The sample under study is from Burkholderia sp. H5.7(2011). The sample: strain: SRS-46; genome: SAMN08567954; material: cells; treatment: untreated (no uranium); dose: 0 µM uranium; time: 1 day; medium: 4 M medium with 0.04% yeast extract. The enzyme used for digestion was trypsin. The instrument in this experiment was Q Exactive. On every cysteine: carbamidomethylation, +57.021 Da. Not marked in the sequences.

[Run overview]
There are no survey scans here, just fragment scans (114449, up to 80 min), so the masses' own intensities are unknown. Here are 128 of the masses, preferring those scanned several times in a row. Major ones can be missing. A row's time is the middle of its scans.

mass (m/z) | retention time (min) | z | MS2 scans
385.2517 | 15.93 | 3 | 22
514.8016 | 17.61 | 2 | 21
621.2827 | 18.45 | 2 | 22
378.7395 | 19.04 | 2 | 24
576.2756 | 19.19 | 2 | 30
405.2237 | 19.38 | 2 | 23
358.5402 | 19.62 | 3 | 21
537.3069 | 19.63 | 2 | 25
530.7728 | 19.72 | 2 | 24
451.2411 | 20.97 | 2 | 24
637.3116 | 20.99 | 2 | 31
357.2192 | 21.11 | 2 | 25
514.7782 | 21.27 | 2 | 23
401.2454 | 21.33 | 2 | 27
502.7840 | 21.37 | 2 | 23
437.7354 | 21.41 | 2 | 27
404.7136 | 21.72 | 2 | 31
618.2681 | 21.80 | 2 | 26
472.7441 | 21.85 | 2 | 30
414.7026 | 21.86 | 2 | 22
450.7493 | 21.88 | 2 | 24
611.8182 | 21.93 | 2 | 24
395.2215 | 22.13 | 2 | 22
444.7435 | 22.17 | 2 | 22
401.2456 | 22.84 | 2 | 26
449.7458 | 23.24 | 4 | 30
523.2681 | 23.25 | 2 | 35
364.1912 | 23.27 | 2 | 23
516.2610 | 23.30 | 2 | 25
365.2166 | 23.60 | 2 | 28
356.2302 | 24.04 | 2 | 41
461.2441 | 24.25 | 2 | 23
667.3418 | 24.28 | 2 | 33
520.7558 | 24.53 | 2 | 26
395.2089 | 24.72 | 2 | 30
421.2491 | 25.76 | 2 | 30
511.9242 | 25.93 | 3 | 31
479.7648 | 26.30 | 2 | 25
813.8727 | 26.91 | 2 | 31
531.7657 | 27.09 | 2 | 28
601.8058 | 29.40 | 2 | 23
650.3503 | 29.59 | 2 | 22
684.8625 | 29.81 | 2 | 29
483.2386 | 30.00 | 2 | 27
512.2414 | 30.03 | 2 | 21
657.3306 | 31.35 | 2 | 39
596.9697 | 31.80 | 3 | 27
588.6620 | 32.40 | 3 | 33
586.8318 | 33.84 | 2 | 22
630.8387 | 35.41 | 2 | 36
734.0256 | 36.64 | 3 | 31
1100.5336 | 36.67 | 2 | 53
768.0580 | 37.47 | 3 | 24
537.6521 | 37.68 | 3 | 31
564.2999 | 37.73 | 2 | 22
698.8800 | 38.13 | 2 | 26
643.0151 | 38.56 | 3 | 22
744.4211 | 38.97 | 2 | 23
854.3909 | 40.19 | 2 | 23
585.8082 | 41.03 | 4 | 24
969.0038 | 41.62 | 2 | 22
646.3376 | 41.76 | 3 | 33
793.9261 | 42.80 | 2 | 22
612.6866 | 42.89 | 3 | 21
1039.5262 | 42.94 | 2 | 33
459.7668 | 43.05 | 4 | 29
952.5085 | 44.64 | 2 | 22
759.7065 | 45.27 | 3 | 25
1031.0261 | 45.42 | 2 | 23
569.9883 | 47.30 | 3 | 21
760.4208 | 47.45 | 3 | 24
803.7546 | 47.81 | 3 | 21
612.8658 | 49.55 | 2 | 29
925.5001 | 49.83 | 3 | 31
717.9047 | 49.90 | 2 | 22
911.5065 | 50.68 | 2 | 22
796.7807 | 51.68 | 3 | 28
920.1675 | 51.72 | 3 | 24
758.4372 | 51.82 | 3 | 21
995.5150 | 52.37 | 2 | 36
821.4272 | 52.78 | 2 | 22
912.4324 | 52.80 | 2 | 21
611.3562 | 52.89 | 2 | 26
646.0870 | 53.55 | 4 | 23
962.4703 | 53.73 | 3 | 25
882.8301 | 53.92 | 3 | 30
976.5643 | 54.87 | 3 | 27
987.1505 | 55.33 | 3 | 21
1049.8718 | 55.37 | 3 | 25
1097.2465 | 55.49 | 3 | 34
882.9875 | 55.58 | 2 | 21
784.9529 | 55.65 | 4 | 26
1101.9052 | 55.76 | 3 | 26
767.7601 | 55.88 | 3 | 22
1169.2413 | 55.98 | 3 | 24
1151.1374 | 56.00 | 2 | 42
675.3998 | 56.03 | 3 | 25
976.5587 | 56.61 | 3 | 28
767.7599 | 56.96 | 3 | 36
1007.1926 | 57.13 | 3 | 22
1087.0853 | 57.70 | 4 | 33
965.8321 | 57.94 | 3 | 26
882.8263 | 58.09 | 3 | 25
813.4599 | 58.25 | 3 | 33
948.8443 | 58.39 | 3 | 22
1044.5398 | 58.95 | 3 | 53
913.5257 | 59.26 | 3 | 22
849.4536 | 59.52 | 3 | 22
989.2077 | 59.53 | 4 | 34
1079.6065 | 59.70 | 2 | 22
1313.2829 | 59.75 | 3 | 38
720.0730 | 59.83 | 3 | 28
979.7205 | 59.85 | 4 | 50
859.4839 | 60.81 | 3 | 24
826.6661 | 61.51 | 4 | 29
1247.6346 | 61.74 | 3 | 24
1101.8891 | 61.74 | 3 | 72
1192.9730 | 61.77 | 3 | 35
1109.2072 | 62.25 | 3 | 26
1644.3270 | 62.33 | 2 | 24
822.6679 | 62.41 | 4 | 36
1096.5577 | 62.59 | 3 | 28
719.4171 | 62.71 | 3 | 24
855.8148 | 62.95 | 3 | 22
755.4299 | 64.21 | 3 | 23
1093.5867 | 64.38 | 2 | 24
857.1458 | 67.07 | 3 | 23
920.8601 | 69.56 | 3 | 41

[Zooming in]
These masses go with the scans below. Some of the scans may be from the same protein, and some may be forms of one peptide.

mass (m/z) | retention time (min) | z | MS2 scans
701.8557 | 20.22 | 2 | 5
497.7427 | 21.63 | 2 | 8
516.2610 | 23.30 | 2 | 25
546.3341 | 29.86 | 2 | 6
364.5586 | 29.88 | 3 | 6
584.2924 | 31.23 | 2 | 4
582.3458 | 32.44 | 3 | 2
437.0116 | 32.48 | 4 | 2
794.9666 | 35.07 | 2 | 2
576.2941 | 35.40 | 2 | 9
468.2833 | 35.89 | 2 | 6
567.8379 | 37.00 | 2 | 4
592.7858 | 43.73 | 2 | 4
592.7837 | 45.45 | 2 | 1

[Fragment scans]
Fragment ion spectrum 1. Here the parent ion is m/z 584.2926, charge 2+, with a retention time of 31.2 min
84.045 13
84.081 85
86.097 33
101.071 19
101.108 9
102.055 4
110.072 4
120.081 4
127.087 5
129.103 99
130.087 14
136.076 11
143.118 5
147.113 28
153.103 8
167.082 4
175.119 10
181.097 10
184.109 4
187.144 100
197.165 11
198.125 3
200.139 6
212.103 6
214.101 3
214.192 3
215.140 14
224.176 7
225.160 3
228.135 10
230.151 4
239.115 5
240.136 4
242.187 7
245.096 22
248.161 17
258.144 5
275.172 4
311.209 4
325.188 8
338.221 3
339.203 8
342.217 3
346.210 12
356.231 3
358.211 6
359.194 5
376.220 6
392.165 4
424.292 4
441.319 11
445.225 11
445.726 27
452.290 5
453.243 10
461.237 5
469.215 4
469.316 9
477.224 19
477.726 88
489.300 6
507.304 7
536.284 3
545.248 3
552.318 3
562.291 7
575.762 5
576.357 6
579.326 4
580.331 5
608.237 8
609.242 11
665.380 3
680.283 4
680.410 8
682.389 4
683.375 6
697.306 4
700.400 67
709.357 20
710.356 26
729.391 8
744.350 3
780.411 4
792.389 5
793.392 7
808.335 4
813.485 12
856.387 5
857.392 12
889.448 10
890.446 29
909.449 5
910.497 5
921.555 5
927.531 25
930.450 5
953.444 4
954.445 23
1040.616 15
Top hit: TLPM[Oxidation]FTDAQK (0.99)
Protein: Small ribosomal subunit protein uS2 (rpsB, A0A0A5M4J9, Burkholderia cepacia)
Interpreted peaks: a2 187.14; y1-H2O 129.10; imm(K-NH3) 84.08; imm(L/I) 86.10; y1 147.11; y6 709.36; imm(Q) 101.07; y8++ 477.22; b2 215.14; y1-NH3 130.09; imm(Q-NH3) 84.05; y3 346.21; y8-CH4SO++ 445.23; y8-CH4SO 889.45; imm(K) 101.11; PM[Oxidation]FTD internal 608.24; y5 562.29; y7 856.39; y7-CH4SO 792.39; y4 461.24; y2-NH3 258.14; y8 953.44; PM[Oxidation]F internal 392.17; y2 275.17; imm(F) 120.08

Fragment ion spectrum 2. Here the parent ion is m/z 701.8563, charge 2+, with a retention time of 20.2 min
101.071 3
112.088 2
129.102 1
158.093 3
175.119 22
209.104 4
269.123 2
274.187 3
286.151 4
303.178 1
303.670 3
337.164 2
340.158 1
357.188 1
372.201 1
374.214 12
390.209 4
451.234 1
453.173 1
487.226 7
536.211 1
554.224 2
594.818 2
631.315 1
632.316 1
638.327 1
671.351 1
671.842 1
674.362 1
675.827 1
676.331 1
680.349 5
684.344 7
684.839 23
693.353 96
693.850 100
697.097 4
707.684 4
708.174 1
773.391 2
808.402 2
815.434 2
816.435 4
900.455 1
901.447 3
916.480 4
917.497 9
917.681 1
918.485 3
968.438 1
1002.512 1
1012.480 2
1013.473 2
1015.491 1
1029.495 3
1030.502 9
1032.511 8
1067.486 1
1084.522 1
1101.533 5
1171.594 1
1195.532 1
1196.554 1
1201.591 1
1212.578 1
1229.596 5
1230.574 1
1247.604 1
Top hit: QSRDTIAQEAQR (0.99)
Protein: Small ribosomal subunit protein uS2 (rpsB, A0A0A5M4J9, Burkholderia cepacia)
Interpreted peaks: y1 175.12; y3 374.21; b4 487.23; y8 916.48; y2-NH3 286.15; a1 101.07; y1-NH3 158.09; b9 1029.50; y7 815.43; imm(R-NH3) 112.09; b9-NH3 1012.48; b8 900.46; y3-NH3 357.19; y5 631.32; y2 303.18; b3 372.20

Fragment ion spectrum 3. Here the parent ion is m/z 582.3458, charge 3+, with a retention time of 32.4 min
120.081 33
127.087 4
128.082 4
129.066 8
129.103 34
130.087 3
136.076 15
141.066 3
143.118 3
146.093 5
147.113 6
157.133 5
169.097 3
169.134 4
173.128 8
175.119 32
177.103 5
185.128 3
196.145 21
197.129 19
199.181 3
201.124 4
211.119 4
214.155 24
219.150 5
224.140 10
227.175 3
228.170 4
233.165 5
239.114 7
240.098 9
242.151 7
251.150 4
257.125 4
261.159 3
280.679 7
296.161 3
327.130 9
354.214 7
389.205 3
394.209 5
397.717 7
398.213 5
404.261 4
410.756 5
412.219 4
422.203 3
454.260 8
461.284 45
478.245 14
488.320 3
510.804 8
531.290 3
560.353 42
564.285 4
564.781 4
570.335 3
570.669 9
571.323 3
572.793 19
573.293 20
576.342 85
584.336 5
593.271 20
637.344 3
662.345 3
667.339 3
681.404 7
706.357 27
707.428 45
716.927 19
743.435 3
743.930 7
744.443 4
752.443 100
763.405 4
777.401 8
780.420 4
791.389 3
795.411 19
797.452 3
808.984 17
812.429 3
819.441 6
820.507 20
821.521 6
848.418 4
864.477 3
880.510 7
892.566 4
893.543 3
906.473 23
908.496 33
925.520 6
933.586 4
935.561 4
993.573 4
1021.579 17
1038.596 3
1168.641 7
Top hit: QLAANRGTILFVGTKR (0.99)
Protein: Small ribosomal subunit protein uS2 (rpsB, A0A0A5M4J9, Burkholderia cepacia)
Interpreted peaks: y14++ 752.44; precursor-H2O+++ 576.34; y6 707.43; y4 461.28; y5 560.35; b9-NH3 908.50; imm(F) 120.08; y1 175.12; a2 214.16; y7 820.51; y13++ 716.93; b8-NH3 795.41; y15++ 808.98; b10-NH3 1021.58; b2-H2O 224.14; b9-H2O++ 454.26; b10-H2O++ 510.80; y12++ 681.40; y5++ 280.68; y6++ 354.21; b2 242.15; b11-NH3 1168.64; b8-H2O++ 397.72; y14-NH3++ 743.93; b9 925.52; b8-NH3++ 398.21; b11-H2O++ 584.34; LF-CO internal 233.17; y7++ 410.76; LA-CO internal 157.13; y3 404.26; AAN internal 257.13; y8 933.59; b8 812.43; IL internal 227.18; IL-CO internal 199.18; LA internal 185.13; b3-NH3 296.16; b10 1038.60; b6-NH3 637.34; LF internal 261.16; y14-H2O++ 743.44

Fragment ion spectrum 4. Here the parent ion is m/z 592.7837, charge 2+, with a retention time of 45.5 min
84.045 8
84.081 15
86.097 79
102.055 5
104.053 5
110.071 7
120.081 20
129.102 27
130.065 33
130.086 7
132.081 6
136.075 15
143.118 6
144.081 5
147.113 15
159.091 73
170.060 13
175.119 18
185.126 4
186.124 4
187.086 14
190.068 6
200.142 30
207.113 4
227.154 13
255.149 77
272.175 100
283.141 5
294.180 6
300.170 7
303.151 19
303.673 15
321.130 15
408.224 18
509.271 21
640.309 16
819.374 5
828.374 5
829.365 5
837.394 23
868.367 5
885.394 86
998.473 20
Top hit: WLGGMMTNFK (0.99)
Protein: Small ribosomal subunit protein uS2 (rpsB, A0A0A5M4J9, Burkholderia cepacia)
Interpreted peaks: a2 272.18; y8 885.39; imm(L/I) 86.10; imm(W) 159.09; y1-H2O 129.10; y4 509.27; y9 998.47; imm(F) 120.08; y3 408.22; y5 640.31; imm(K-NH3) 84.08; y1 147.11; b2 300.17; y1-NH3 130.09; y2 294.18; y8-NH3 868.37; imm(M) 104.05; y7 828.37

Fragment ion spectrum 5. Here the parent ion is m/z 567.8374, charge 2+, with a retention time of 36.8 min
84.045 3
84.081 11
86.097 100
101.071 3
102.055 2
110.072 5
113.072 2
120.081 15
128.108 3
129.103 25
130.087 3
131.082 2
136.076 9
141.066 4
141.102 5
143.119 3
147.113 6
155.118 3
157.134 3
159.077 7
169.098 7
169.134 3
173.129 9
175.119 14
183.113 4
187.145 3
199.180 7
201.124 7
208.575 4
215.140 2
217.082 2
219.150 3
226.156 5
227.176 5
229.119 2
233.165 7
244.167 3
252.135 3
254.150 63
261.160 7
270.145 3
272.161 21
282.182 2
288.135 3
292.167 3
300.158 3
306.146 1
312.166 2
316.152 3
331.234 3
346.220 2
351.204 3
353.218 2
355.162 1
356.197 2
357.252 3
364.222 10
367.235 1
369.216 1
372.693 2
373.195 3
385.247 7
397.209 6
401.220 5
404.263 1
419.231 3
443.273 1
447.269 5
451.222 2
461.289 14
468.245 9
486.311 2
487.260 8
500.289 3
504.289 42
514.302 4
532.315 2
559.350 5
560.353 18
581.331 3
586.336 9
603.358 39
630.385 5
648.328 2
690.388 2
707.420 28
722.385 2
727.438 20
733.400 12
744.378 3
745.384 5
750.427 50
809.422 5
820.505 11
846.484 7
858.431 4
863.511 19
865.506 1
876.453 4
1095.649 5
Top hit: GTILFVGTK[Carbamyl]R (0.90)
Protein: Small ribosomal subunit protein uS2 (rpsB, A0A0A5M4J9, Burkholderia cepacia)
Interpreted peaks: imm(L/I) 86.10; b3-H2O 254.15; y6 750.43; y4 504.29; y5 603.36; b3 272.16; y7 863.51; imm(F) 120.08; y1 175.12; y6-NH3 733.40; y5-NH3 586.34; y4-NH3 487.26; IL-CO internal 199.18; LF internal 261.16; LF-CO internal 233.17; b4 385.25; y7-NH3 846.48; b2 159.08; IL internal 227.18; y3 447.27; b5-H2O 514.30; b2-H2O 141.07; a4 357.25; TI-CO internal 187.15; a3 244.17; a2 131.08; TI internal 215.14; b5 532.32; y2 346.22; b4-H2O 367.24

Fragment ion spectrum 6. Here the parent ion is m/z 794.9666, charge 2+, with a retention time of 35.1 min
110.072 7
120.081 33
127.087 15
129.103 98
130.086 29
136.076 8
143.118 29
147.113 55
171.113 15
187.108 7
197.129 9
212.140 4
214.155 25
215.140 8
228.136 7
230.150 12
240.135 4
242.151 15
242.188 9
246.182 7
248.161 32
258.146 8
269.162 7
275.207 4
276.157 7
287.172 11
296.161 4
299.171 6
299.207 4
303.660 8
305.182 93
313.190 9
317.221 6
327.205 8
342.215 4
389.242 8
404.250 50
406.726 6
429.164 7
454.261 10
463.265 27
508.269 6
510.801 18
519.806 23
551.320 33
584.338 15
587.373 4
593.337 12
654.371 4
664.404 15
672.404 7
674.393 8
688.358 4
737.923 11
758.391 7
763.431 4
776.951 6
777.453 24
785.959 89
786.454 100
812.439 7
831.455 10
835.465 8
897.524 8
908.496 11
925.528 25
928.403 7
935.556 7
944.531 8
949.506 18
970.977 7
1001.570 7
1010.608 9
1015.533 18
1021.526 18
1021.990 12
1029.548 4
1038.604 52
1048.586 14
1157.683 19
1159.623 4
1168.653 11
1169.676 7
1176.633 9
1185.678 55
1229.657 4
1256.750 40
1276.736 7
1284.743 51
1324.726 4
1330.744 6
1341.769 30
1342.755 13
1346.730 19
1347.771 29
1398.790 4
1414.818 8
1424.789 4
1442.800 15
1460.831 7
Compared with scan 3, the neutral mass is about 156.10 Da lighter. Recurring here: that scan's b2, b8, b9 and b10. Moved by the same mass: that scan's y3 to 248.16 (y2 here), y4 to 305.18 (y3 here), y5 to 404.25 (y4 here), y6 to 551.32 (y5 here), y7 to 664.40 (y6 here).
Top hit: QLAANRGTILFVGTK (0.99)
Protein: Small ribosomal subunit protein uS2 (rpsB, A0A0A5M4J9, Burkholderia cepacia)
Interpreted peaks: precursor-NH3++ 786.45; y1-H2O 129.10; y3 305.18; precursor-H2O++ 785.96; b11 1185.68; y1 147.11; b10 1038.60; b12 1284.74; y4 404.25; a12 1256.75; imm(F) 120.08; y5 551.32; y2 248.16; b13 1341.77; y1-NH3 130.09; y13 1347.77; b9++ 463.27; a2 214.16; b9 925.53; b10++ 519.81; a11 1157.68; b10-H2O++ 510.80; b14 1442.80; b11-H2O++ 584.34; b2 242.15; y6 664.40; y2-H2O 230.15; b11++ 593.34; b11-NH3 1168.65; y3-H2O 287.17; b9-NH3 908.50; b9-H2O++ 454.26; a10 1010.61; b3 313.19; TI-H2O internal 197.13; TI internal 215.14; y7++ 389.24; y13++ 674.39; a9 897.52; a14 1414.82; VGT internal 258.15; y9 935.56; y12 1276.74; b8 812.44; b8++ 406.73; y13-NH3 1330.74; VGT-H2O internal 240.14; b14-H2O 1424.79; b13-NH3 1324.73; b3-NH3 296.16; b6 654.37

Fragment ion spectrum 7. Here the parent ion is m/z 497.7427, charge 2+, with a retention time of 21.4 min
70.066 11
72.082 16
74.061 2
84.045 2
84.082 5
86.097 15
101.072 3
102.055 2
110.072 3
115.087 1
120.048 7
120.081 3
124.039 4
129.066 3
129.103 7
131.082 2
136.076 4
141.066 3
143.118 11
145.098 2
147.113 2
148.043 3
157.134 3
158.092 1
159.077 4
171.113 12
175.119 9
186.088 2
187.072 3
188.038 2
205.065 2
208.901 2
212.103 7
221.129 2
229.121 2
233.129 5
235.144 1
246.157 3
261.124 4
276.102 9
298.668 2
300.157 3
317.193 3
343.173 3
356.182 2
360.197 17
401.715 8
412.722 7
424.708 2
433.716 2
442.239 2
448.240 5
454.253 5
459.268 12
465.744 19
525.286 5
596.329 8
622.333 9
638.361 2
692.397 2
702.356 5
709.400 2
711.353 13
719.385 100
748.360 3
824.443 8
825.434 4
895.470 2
Top hit: AGM[Oxidation]PYVNAR (0.99)
Protein: Small ribosomal subunit protein uS2 (rpsB, A0A0A5M4J9, Burkholderia cepacia)
Interpreted peaks: y6 719.39; precursor-CH4SO++ 465.74; y3 360.20; imm(V) 72.08; y4 459.27; imm(P) 70.07; b3 276.10; y5 622.33; y1 175.12; y7-CH4SO++ 401.72; b3-CH4SO 212.10; y6-NH3 702.36; PY-CO internal 233.13; PY internal 261.12; imm(Y) 136.08; b2 129.07; y2 246.16; a2 101.07; y3-NH3 343.17; y7++ 433.72; y4-NH3 442.24; NA internal 186.09; GM[Oxidation] internal 205.07; y1-NH3 158.09

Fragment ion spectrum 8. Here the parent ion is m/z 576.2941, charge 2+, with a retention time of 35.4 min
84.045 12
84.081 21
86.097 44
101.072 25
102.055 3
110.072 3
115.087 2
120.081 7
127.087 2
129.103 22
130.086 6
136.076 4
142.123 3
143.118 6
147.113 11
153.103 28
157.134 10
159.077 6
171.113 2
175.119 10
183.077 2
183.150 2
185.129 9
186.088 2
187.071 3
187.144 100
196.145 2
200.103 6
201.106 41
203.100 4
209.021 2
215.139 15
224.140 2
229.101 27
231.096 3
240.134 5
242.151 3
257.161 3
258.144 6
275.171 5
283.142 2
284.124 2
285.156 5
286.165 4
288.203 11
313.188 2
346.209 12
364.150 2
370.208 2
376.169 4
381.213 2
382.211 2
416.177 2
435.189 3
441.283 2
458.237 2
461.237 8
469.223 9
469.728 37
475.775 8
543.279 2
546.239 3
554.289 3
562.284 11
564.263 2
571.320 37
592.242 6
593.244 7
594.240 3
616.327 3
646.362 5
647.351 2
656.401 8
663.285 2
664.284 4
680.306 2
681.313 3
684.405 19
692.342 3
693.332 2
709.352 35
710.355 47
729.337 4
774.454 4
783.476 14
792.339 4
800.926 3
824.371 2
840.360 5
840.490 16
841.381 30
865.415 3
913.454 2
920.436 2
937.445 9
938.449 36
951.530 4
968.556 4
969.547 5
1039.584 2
Compared with scan 1, the neutral mass is about 16.00 Da lighter. Shared peaks include that scan's b2, y1, y2, y3, y4, y5 and y6. Shifted by that mass, divided by the ion's charge: that scan's y8 to 937.45, y8++ to 469.22.
Top hit: TLPMFTDAQK (0.99)
Protein: Small ribosomal subunit protein uS2 (rpsB, A0A0A5M4J9, Burkholderia cepacia)
Interpreted peaks: a2 187.14; imm(L/I) 86.10; y6 709.35; imm(Q) 101.07; y1-H2O 129.10; imm(K-NH3) 84.08; b2 215.14; imm(Q-NH3) 84.05; y3 346.21; y5 562.28; y1 147.11; y8++ 469.22; y8 937.45; y4 461.24; imm(F) 120.08; y1-NH3 130.09; PMFTD internal 592.24; y2-NH3 258.14; y2 275.17; PMF internal 376.17; y2-H2O 257.16; FTDA internal 435.19; PMFTDA internal 663.29; FTD internal 364.15; TDAQ internal 416.18

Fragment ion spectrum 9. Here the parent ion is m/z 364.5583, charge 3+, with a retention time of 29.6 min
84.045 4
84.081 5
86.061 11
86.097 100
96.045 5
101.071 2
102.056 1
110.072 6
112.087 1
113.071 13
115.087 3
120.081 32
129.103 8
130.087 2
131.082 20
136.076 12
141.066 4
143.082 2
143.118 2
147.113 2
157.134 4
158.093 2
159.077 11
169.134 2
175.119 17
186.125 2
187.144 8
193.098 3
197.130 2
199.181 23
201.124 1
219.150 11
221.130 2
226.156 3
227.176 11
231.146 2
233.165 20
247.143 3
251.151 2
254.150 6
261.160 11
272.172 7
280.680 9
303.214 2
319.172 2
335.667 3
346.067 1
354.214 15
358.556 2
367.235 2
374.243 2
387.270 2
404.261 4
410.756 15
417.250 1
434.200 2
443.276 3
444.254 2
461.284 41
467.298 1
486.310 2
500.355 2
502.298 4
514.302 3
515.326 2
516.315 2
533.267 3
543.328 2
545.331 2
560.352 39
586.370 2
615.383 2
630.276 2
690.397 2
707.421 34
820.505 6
Relative to scan 5, this peptide measures about 43.01 Da lighter. Shared peaks include that scan's b2 and y1. Moved by the same mass: scan 5's y2 to 303.21, y3 to 404.26, y4 to 461.28, y5 to 560.35, y6 to 707.42.
Top hit: GTILFVGTKR (0.99)
Protein: Small ribosomal subunit protein uS2 (rpsB, A0A0A5M4J9, Burkholderia cepacia)
Interpreted peaks: imm(L/I) 86.10; y4 461.28; y5 560.35; y6 707.42; imm(F) 120.08; IL-CO internal 199.18; LF-CO internal 233.17; a2 131.08; y1 175.12; y6++ 354.21; y7++ 410.76; LF internal 261.16; IL internal 227.18; b2 159.08; FV-CO internal 219.15; y5++ 280.68; b3-H2O 254.15; y7 820.51; imm(K-NH3) 84.08; b2-H2O 141.07; y3 404.26; FV internal 247.14; b5-H2O 514.30; y4-H2O 443.28; y4-NH3 444.25; y4++ 231.15; y5-NH3 543.33; b4-H2O 367.24; ILF internal 374.24; y1-NH3 158.09; y2 303.21; precursor-H2O+++ 358.56; y6-NH3 690.40; LFVG internal 417.25; imm(R-NH3) 112.09; y8++ 467.30

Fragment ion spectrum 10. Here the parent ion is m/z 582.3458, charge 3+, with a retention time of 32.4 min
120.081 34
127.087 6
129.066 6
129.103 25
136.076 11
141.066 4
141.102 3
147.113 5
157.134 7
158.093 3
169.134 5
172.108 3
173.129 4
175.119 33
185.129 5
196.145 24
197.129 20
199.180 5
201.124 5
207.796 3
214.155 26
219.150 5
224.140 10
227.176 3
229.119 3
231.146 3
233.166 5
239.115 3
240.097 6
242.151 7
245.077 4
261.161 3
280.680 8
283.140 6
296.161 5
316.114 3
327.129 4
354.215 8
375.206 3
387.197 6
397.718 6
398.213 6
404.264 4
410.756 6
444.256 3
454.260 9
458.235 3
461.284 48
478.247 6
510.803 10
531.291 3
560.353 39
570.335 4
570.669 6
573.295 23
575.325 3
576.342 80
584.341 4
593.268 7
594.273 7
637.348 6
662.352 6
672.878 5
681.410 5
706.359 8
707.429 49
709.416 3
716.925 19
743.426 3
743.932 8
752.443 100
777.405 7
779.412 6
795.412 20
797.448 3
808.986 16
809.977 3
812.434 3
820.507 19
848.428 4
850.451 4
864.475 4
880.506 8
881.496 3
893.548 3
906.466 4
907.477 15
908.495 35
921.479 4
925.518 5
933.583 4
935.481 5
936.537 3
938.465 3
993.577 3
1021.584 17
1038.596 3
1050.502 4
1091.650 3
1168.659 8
Same precursor as scan 3 and at about the same time. Recurring here: that scan's y6++, y7, y7++, y8, y12++, y13++, y14++ and y15++.
Top hit: QLAANRGTILFVGTKR (0.99)
Protein: Small ribosomal subunit protein uS2 (rpsB, A0A0A5M4J9, Burkholderia cepacia)
Interpreted peaks: y14++ 752.44; precursor-H2O+++ 576.34; y6 707.43; y4 461.28; y5 560.35; b9-NH3 908.50; imm(F) 120.08; y1 175.12; a2 214.16; b8-NH3 795.41; y7 820.51; y13++ 716.93; b10-NH3 1021.58; y15++ 808.99; b10-H2O++ 510.80; b2-H2O 224.14; b9-H2O++ 454.26; y14-NH3++ 743.93; b11-NH3 1168.66; y6++ 354.22; y5++ 280.68; b2 242.15; LA-CO internal 157.13; y7++ 410.76; b8-NH3++ 398.21; b6-NH3 637.35; b8-H2O++ 397.72; IL-CO internal 199.18; y12++ 681.41; LF-CO internal 233.17; LA internal 185.13; b9 925.52; b3-NH3 296.16; y3 404.26; b11-H2O++ 584.34; y8 933.58; b10 1038.60; LF internal 261.16; IL internal 227.18; y10 1091.65; b8 812.43; y4++ 231.15; y1-NH3 158.09; y4-NH3 444.26

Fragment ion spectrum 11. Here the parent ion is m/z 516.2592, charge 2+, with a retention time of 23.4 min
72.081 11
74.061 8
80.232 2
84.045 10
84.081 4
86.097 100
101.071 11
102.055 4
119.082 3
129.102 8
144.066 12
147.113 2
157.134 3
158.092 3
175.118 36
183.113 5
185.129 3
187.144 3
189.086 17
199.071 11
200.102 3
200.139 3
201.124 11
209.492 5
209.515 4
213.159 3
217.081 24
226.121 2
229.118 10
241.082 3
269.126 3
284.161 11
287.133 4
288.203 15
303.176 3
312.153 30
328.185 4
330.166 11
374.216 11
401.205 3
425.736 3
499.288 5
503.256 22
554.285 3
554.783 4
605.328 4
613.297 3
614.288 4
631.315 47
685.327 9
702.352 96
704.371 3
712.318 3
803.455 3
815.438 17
Compared with scan 2, the neutral mass is about 371.19 Da lighter. Shared peaks include that scan's y1, y2, y3, y5 and y7.
Top hit: DTIAQEAQR (0.99)
Protein: Small ribosomal subunit protein uS2 (rpsB, A0A0A5M4J9, Burkholderia cepacia)
Interpreted peaks: imm(L/I) 86.10; y6 702.35; y5 631.32; y1 175.12; b3-H2O 312.15; b2 217.08; y4 503.26; a2 189.09; y7 815.44; y3 374.22; imm(Q) 101.07; b3 330.17; b2-H2O 199.07; imm(E-H2O) 84.05; y6-NH3 685.33; imm(T) 74.06; y5-NH3 614.29; imm(E) 102.06; AQ internal 200.10; IA internal 185.13; b7-NH3 712.32; b4 401.21; IA-CO internal 157.13; y1-NH3 158.09; y2 303.18

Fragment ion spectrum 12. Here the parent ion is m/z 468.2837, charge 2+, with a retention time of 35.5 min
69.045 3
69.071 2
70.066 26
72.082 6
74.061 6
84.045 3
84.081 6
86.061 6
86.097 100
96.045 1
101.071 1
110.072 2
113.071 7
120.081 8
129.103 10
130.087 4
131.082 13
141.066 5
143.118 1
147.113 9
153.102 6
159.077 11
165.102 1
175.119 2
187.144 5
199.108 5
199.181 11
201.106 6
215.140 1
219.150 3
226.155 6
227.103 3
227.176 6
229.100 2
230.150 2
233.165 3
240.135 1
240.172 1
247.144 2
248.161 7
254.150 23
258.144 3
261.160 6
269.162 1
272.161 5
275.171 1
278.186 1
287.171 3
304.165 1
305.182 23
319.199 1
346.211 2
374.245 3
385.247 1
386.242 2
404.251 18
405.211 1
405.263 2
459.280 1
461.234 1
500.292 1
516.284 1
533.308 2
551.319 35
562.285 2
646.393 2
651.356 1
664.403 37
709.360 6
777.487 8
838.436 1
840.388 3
Compared with scan 9, this peptide measures about 156.10 Da lighter. Shared peaks include scan 9's b2. Shifted by that mass: scan 9's y2 to 147.11 (y1 here), y3 to 248.16 (y2 here), y4 to 305.18 (y3 here), y5 to 404.25 (y4 here), y6 to 551.32 (y5 here).
Top hit: GTILFVGTK (0.99)
Protein: Small ribosomal subunit protein uS2 (rpsB, A0A0A5M4J9, Burkholderia cepacia)
Interpreted peaks: imm(L/I) 86.10; y6 664.40; y5 551.32; b3-H2O 254.15; y3 305.18; y4 404.25; a2 131.08; b2 159.08; IL-CO internal 199.18; y1-H2O 129.10; y1 147.11; y7 777.49; imm(F) 120.08; y2 248.16; LF internal 261.16; imm(K-NH3) 84.08; IL internal 227.18; imm(V) 72.08; imm(T) 74.06; TI-CO internal 187.14; b2-H2O 141.07; b3 272.16; y1-NH3 130.09; LF-CO internal 233.17; FV-CO internal 219.15; y3-H2O 287.17; ILF internal 374.25; VGT internal 258.14; FV internal 247.14; y5-H2O 533.31; y6-H2O 646.39; y2-H2O 230.15; y4-H2O 386.24; FVG internal 304.17; FVGT internal 405.21; precursor-H2O++ 459.28; TI internal 215.14; VGT-H2O internal 240.14; b4 385.25

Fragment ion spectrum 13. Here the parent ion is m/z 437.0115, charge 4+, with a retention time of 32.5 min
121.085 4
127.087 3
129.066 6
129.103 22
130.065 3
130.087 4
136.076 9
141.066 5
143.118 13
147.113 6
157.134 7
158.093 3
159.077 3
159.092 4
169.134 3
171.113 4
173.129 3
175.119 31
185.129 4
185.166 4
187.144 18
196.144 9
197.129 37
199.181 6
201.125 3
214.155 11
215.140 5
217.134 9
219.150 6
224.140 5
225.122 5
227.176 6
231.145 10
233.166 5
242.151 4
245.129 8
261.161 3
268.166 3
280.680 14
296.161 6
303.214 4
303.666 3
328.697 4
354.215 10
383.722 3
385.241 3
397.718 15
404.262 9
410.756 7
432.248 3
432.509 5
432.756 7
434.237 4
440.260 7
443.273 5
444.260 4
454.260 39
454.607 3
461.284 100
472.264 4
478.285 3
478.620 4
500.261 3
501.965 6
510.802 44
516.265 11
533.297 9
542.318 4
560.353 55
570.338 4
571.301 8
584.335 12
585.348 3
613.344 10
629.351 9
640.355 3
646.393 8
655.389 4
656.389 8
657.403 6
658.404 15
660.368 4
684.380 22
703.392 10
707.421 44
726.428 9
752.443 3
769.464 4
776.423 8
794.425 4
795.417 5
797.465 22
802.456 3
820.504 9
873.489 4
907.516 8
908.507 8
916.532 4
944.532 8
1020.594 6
The same neutral mass as scan 3, in a different charge state and at about the same time. Recurring here: that scan's y4, y5, y5++, y6, y6++, y7, y7++ and y14++.
Top hit: QLAANRGTILFVGTKR (0.99)
Protein: Small ribosomal subunit protein uS2 (rpsB, A0A0A5M4J9, Burkholderia cepacia)
Interpreted peaks: y4 461.28; y5 560.35; b10-H2O++ 510.80; y6 707.42; b9-H2O++ 454.26; TI-H2O internal 197.13; y1 175.12; TI-CO internal 187.14; b8-H2O++ 397.72; y5++ 280.68; b11-H2O++ 584.34; a2 214.16; y6++ 354.22; y4++ 231.15; y3 404.26; y7 820.50; b9-H2O 907.52; y7++ 410.76; LA-CO internal 157.13; precursor-NH3++++ 432.76; IL-CO internal 199.18; b10-H2O 1020.59; IL internal 227.18; y14+++ 501.97; b3-NH3 296.16; LF-CO internal 233.17; b2-H2O 224.14; precursor-H2O++++ 432.51; y4-H2O 443.27; b8-NH3 795.42; b2-NH3 225.12; GT-H2O internal 141.07; TI internal 215.14; y4-NH3 444.26; b8-H2O 794.43; y2 303.21; b2 242.15; y13+++ 13C 478.62; LA internal 185.13; y13+++ 478.29; y1-NH3 158.09; LF internal 261.16; y14++ 752.44; GT internal 159.08; y12+++ 454.61

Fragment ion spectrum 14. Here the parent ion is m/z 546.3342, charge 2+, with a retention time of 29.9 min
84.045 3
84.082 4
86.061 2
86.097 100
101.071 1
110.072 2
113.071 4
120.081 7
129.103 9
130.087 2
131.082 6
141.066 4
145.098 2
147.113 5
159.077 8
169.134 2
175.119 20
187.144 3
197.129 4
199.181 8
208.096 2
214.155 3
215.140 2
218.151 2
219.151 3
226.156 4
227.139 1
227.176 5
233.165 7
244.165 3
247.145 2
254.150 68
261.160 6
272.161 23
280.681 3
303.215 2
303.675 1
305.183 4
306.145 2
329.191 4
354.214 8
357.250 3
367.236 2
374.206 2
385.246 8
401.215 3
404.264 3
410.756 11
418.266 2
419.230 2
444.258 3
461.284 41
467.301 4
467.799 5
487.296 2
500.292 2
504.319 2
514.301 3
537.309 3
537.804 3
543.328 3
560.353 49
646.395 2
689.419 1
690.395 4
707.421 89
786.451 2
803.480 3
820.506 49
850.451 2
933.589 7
Same neutral mass as scan 9, at another charge and at about the same time. Shared peaks include scan 9's y4, y5, y5++, y6, y6++, y7, y7++ and y8++.
Top hit: GTILFVGTKR (0.99)
Protein: Small ribosomal subunit protein uS2 (rpsB, A0A0A5M4J9, Burkholderia cepacia)
Interpreted peaks: imm(L/I) 86.10; y6 707.42; b3-H2O 254.15; y5 560.35; y7 820.51; y4 461.28; b3 272.16; y1 175.12; y7++ 410.76; y6++ 354.21; IL-CO internal 199.18; b4 385.25; b2 159.08; y8 933.59; LF-CO internal 233.17; imm(F) 120.08; a2 131.08; LF internal 261.16; IL internal 227.18; y8++ 13C 467.80; y6-NH3 690.40; b2-H2O 141.07; y8++ 467.30; TI-H2O internal 197.13; imm(K-NH3) 84.08; FV-CO internal 219.15; a4 357.25; TI-CO internal 187.14; b5-H2O 514.30; y5++ 280.68; y4-NH3 444.26; y3 404.26; y5-NH3 543.33; a3 244.17; y7-NH3 803.48; y2 303.22; TI internal 215.14; b4-H2O 367.24; FV internal 247.15

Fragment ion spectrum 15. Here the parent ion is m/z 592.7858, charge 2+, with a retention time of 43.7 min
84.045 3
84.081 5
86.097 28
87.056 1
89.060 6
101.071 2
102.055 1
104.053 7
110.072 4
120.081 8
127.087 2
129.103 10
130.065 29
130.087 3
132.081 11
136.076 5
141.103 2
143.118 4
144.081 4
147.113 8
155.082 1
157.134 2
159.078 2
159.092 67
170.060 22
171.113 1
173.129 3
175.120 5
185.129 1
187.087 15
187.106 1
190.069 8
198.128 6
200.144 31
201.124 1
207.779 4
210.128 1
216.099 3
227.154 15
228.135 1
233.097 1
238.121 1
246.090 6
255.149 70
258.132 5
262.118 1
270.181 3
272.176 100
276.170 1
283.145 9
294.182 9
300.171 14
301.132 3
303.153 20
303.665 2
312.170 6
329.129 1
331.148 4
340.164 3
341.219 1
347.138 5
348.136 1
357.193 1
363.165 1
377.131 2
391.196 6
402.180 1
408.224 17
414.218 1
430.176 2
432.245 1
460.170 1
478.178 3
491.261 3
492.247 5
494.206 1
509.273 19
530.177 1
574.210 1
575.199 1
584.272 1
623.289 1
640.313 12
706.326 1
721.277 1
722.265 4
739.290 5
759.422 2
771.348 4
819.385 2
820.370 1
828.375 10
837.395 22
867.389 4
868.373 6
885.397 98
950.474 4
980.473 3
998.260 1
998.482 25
Same precursor as scan 4, but 2 min earlier. The peaks in common include scan 4's y1, y2, y3, y4, y5, y7, y8 and y9.
Top hit: WLGGMMTNFK (0.99)
Protein: Small ribosomal subunit protein uS2 (rpsB, A0A0A5M4J9, Burkholderia cepacia)
Interpreted peaks: a2 272.18; y8 885.40; imm(W) 159.09; imm(L/I) 86.10; y9 998.48; y4 509.27; y3 408.22; b2 300.17; y5 640.31; y7 828.38; y1-H2O 129.10; y2 294.18; imm(F) 120.08; y1 147.11; imm(M) 104.05; y3-NH3 391.20; GGM internal 246.09; y8-NH3 868.37; imm(K-NH3) 84.08; MTN internal 347.14; y4-NH3 492.25; y6 771.35; y8-H2O 867.39; LG-CO internal 143.12; MMTN internal 478.18; y1-NH3 130.09; y9-H2O 980.47; TN internal 216.10; y4-H2O 491.26; GGMM internal 377.13; precursor-NH3++ 584.27; imm(N) 87.06; b3 357.19; TNF internal 363.17; LG internal 171.11; LGG internal 228.14; b4 414.22; MTN-H2O internal 329.13; NF internal 262.12; MT internal 233.10; MTNF internal 494.21; y2-H2O 276.17; y5-NH3 623.29

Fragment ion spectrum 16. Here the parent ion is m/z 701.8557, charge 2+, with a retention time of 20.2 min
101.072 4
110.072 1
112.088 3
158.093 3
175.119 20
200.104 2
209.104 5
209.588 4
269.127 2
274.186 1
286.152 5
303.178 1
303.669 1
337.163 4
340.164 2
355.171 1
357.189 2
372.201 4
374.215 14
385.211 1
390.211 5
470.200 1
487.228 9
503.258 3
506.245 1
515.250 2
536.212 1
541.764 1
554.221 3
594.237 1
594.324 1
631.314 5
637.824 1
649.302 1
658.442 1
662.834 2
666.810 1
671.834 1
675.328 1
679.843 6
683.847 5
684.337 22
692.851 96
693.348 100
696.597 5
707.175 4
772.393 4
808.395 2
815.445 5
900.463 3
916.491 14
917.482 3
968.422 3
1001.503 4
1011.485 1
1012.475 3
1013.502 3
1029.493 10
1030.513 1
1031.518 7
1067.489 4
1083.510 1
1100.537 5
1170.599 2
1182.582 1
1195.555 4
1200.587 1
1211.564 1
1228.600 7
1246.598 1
Same precursor as scan 2 and at about the same time. The peaks in common include scan 2's b8, b9, y1, y2, y3, y5, y7 and y8.
Top hit: QSRDTIAQEAQR (0.99)
Protein: Small ribosomal subunit protein uS2 (rpsB, A0A0A5M4J9, Burkholderia cepacia)
Interpreted peaks: precursor-NH3++ 693.35; precursor-H2O++ 692.85; b6-NH3 684.34; y1 175.12; y3 374.22; y8 916.49; b9 1029.49; b4 487.23; y9 1031.52; b11 1228.60; y7 815.45; y5 631.31; y2-NH3 286.15; b10 1100.54; a9 1001.50; b7 772.39; a1 101.07; b3 372.20; b9-NH3 1012.48; y4 503.26; b8 900.46; y9-H2O 1013.50; y1-NH3 158.09; imm(R-NH3) 112.09; AQ internal 200.10; b9++ 515.25; y10-NH3 1170.60; y3-NH3 357.19; b9-H2O++ 506.25; b9-H2O 1011.49; y2 303.18; b10-NH3 1083.51; b10-H2O++ 541.76; b3-NH3 355.17; y11++ 637.82; b11-NH3 1211.56; b4-NH3 470.20

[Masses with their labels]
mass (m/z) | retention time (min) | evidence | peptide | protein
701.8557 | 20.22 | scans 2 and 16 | QSRDTIAQEAQR | rpsB
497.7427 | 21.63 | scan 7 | AGM[Oxidation]PYVNAR | rpsB
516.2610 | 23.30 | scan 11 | DTIAQEAQR | rpsB
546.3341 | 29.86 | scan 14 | GTILFVGTKR | rpsB
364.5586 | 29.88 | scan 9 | GTILFVGTKR | rpsB
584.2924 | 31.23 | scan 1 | TLPM[Oxidation]FTDAQK | rpsB
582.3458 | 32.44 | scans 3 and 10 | QLAANRGTILFVGTKR | rpsB
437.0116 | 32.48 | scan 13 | QLAANRGTILFVGTKR | rpsB
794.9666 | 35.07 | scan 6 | QLAANRGTILFVGTK | rpsB
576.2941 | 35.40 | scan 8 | TLPMFTDAQK | rpsB
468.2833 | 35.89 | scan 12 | GTILFVGTK | rpsB
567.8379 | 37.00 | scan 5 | GTILFVGTK[Carbamyl]R | rpsB
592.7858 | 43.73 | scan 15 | WLGGMMTNFK | rpsB
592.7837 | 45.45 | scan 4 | WLGGMMTNFK | rpsB

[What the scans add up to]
- Scans 1, 2, 3, 4, 5, 6, 7, 8, 9, 10, 11, 12, 13, 14, 15 and 16: 9 peptides of Small ribosomal subunit protein uS2 (rpsB, A0A0A5M4J9, Burkholderia cepacia). These scans cover residues 45-54 and 58-104 of its 246 residues.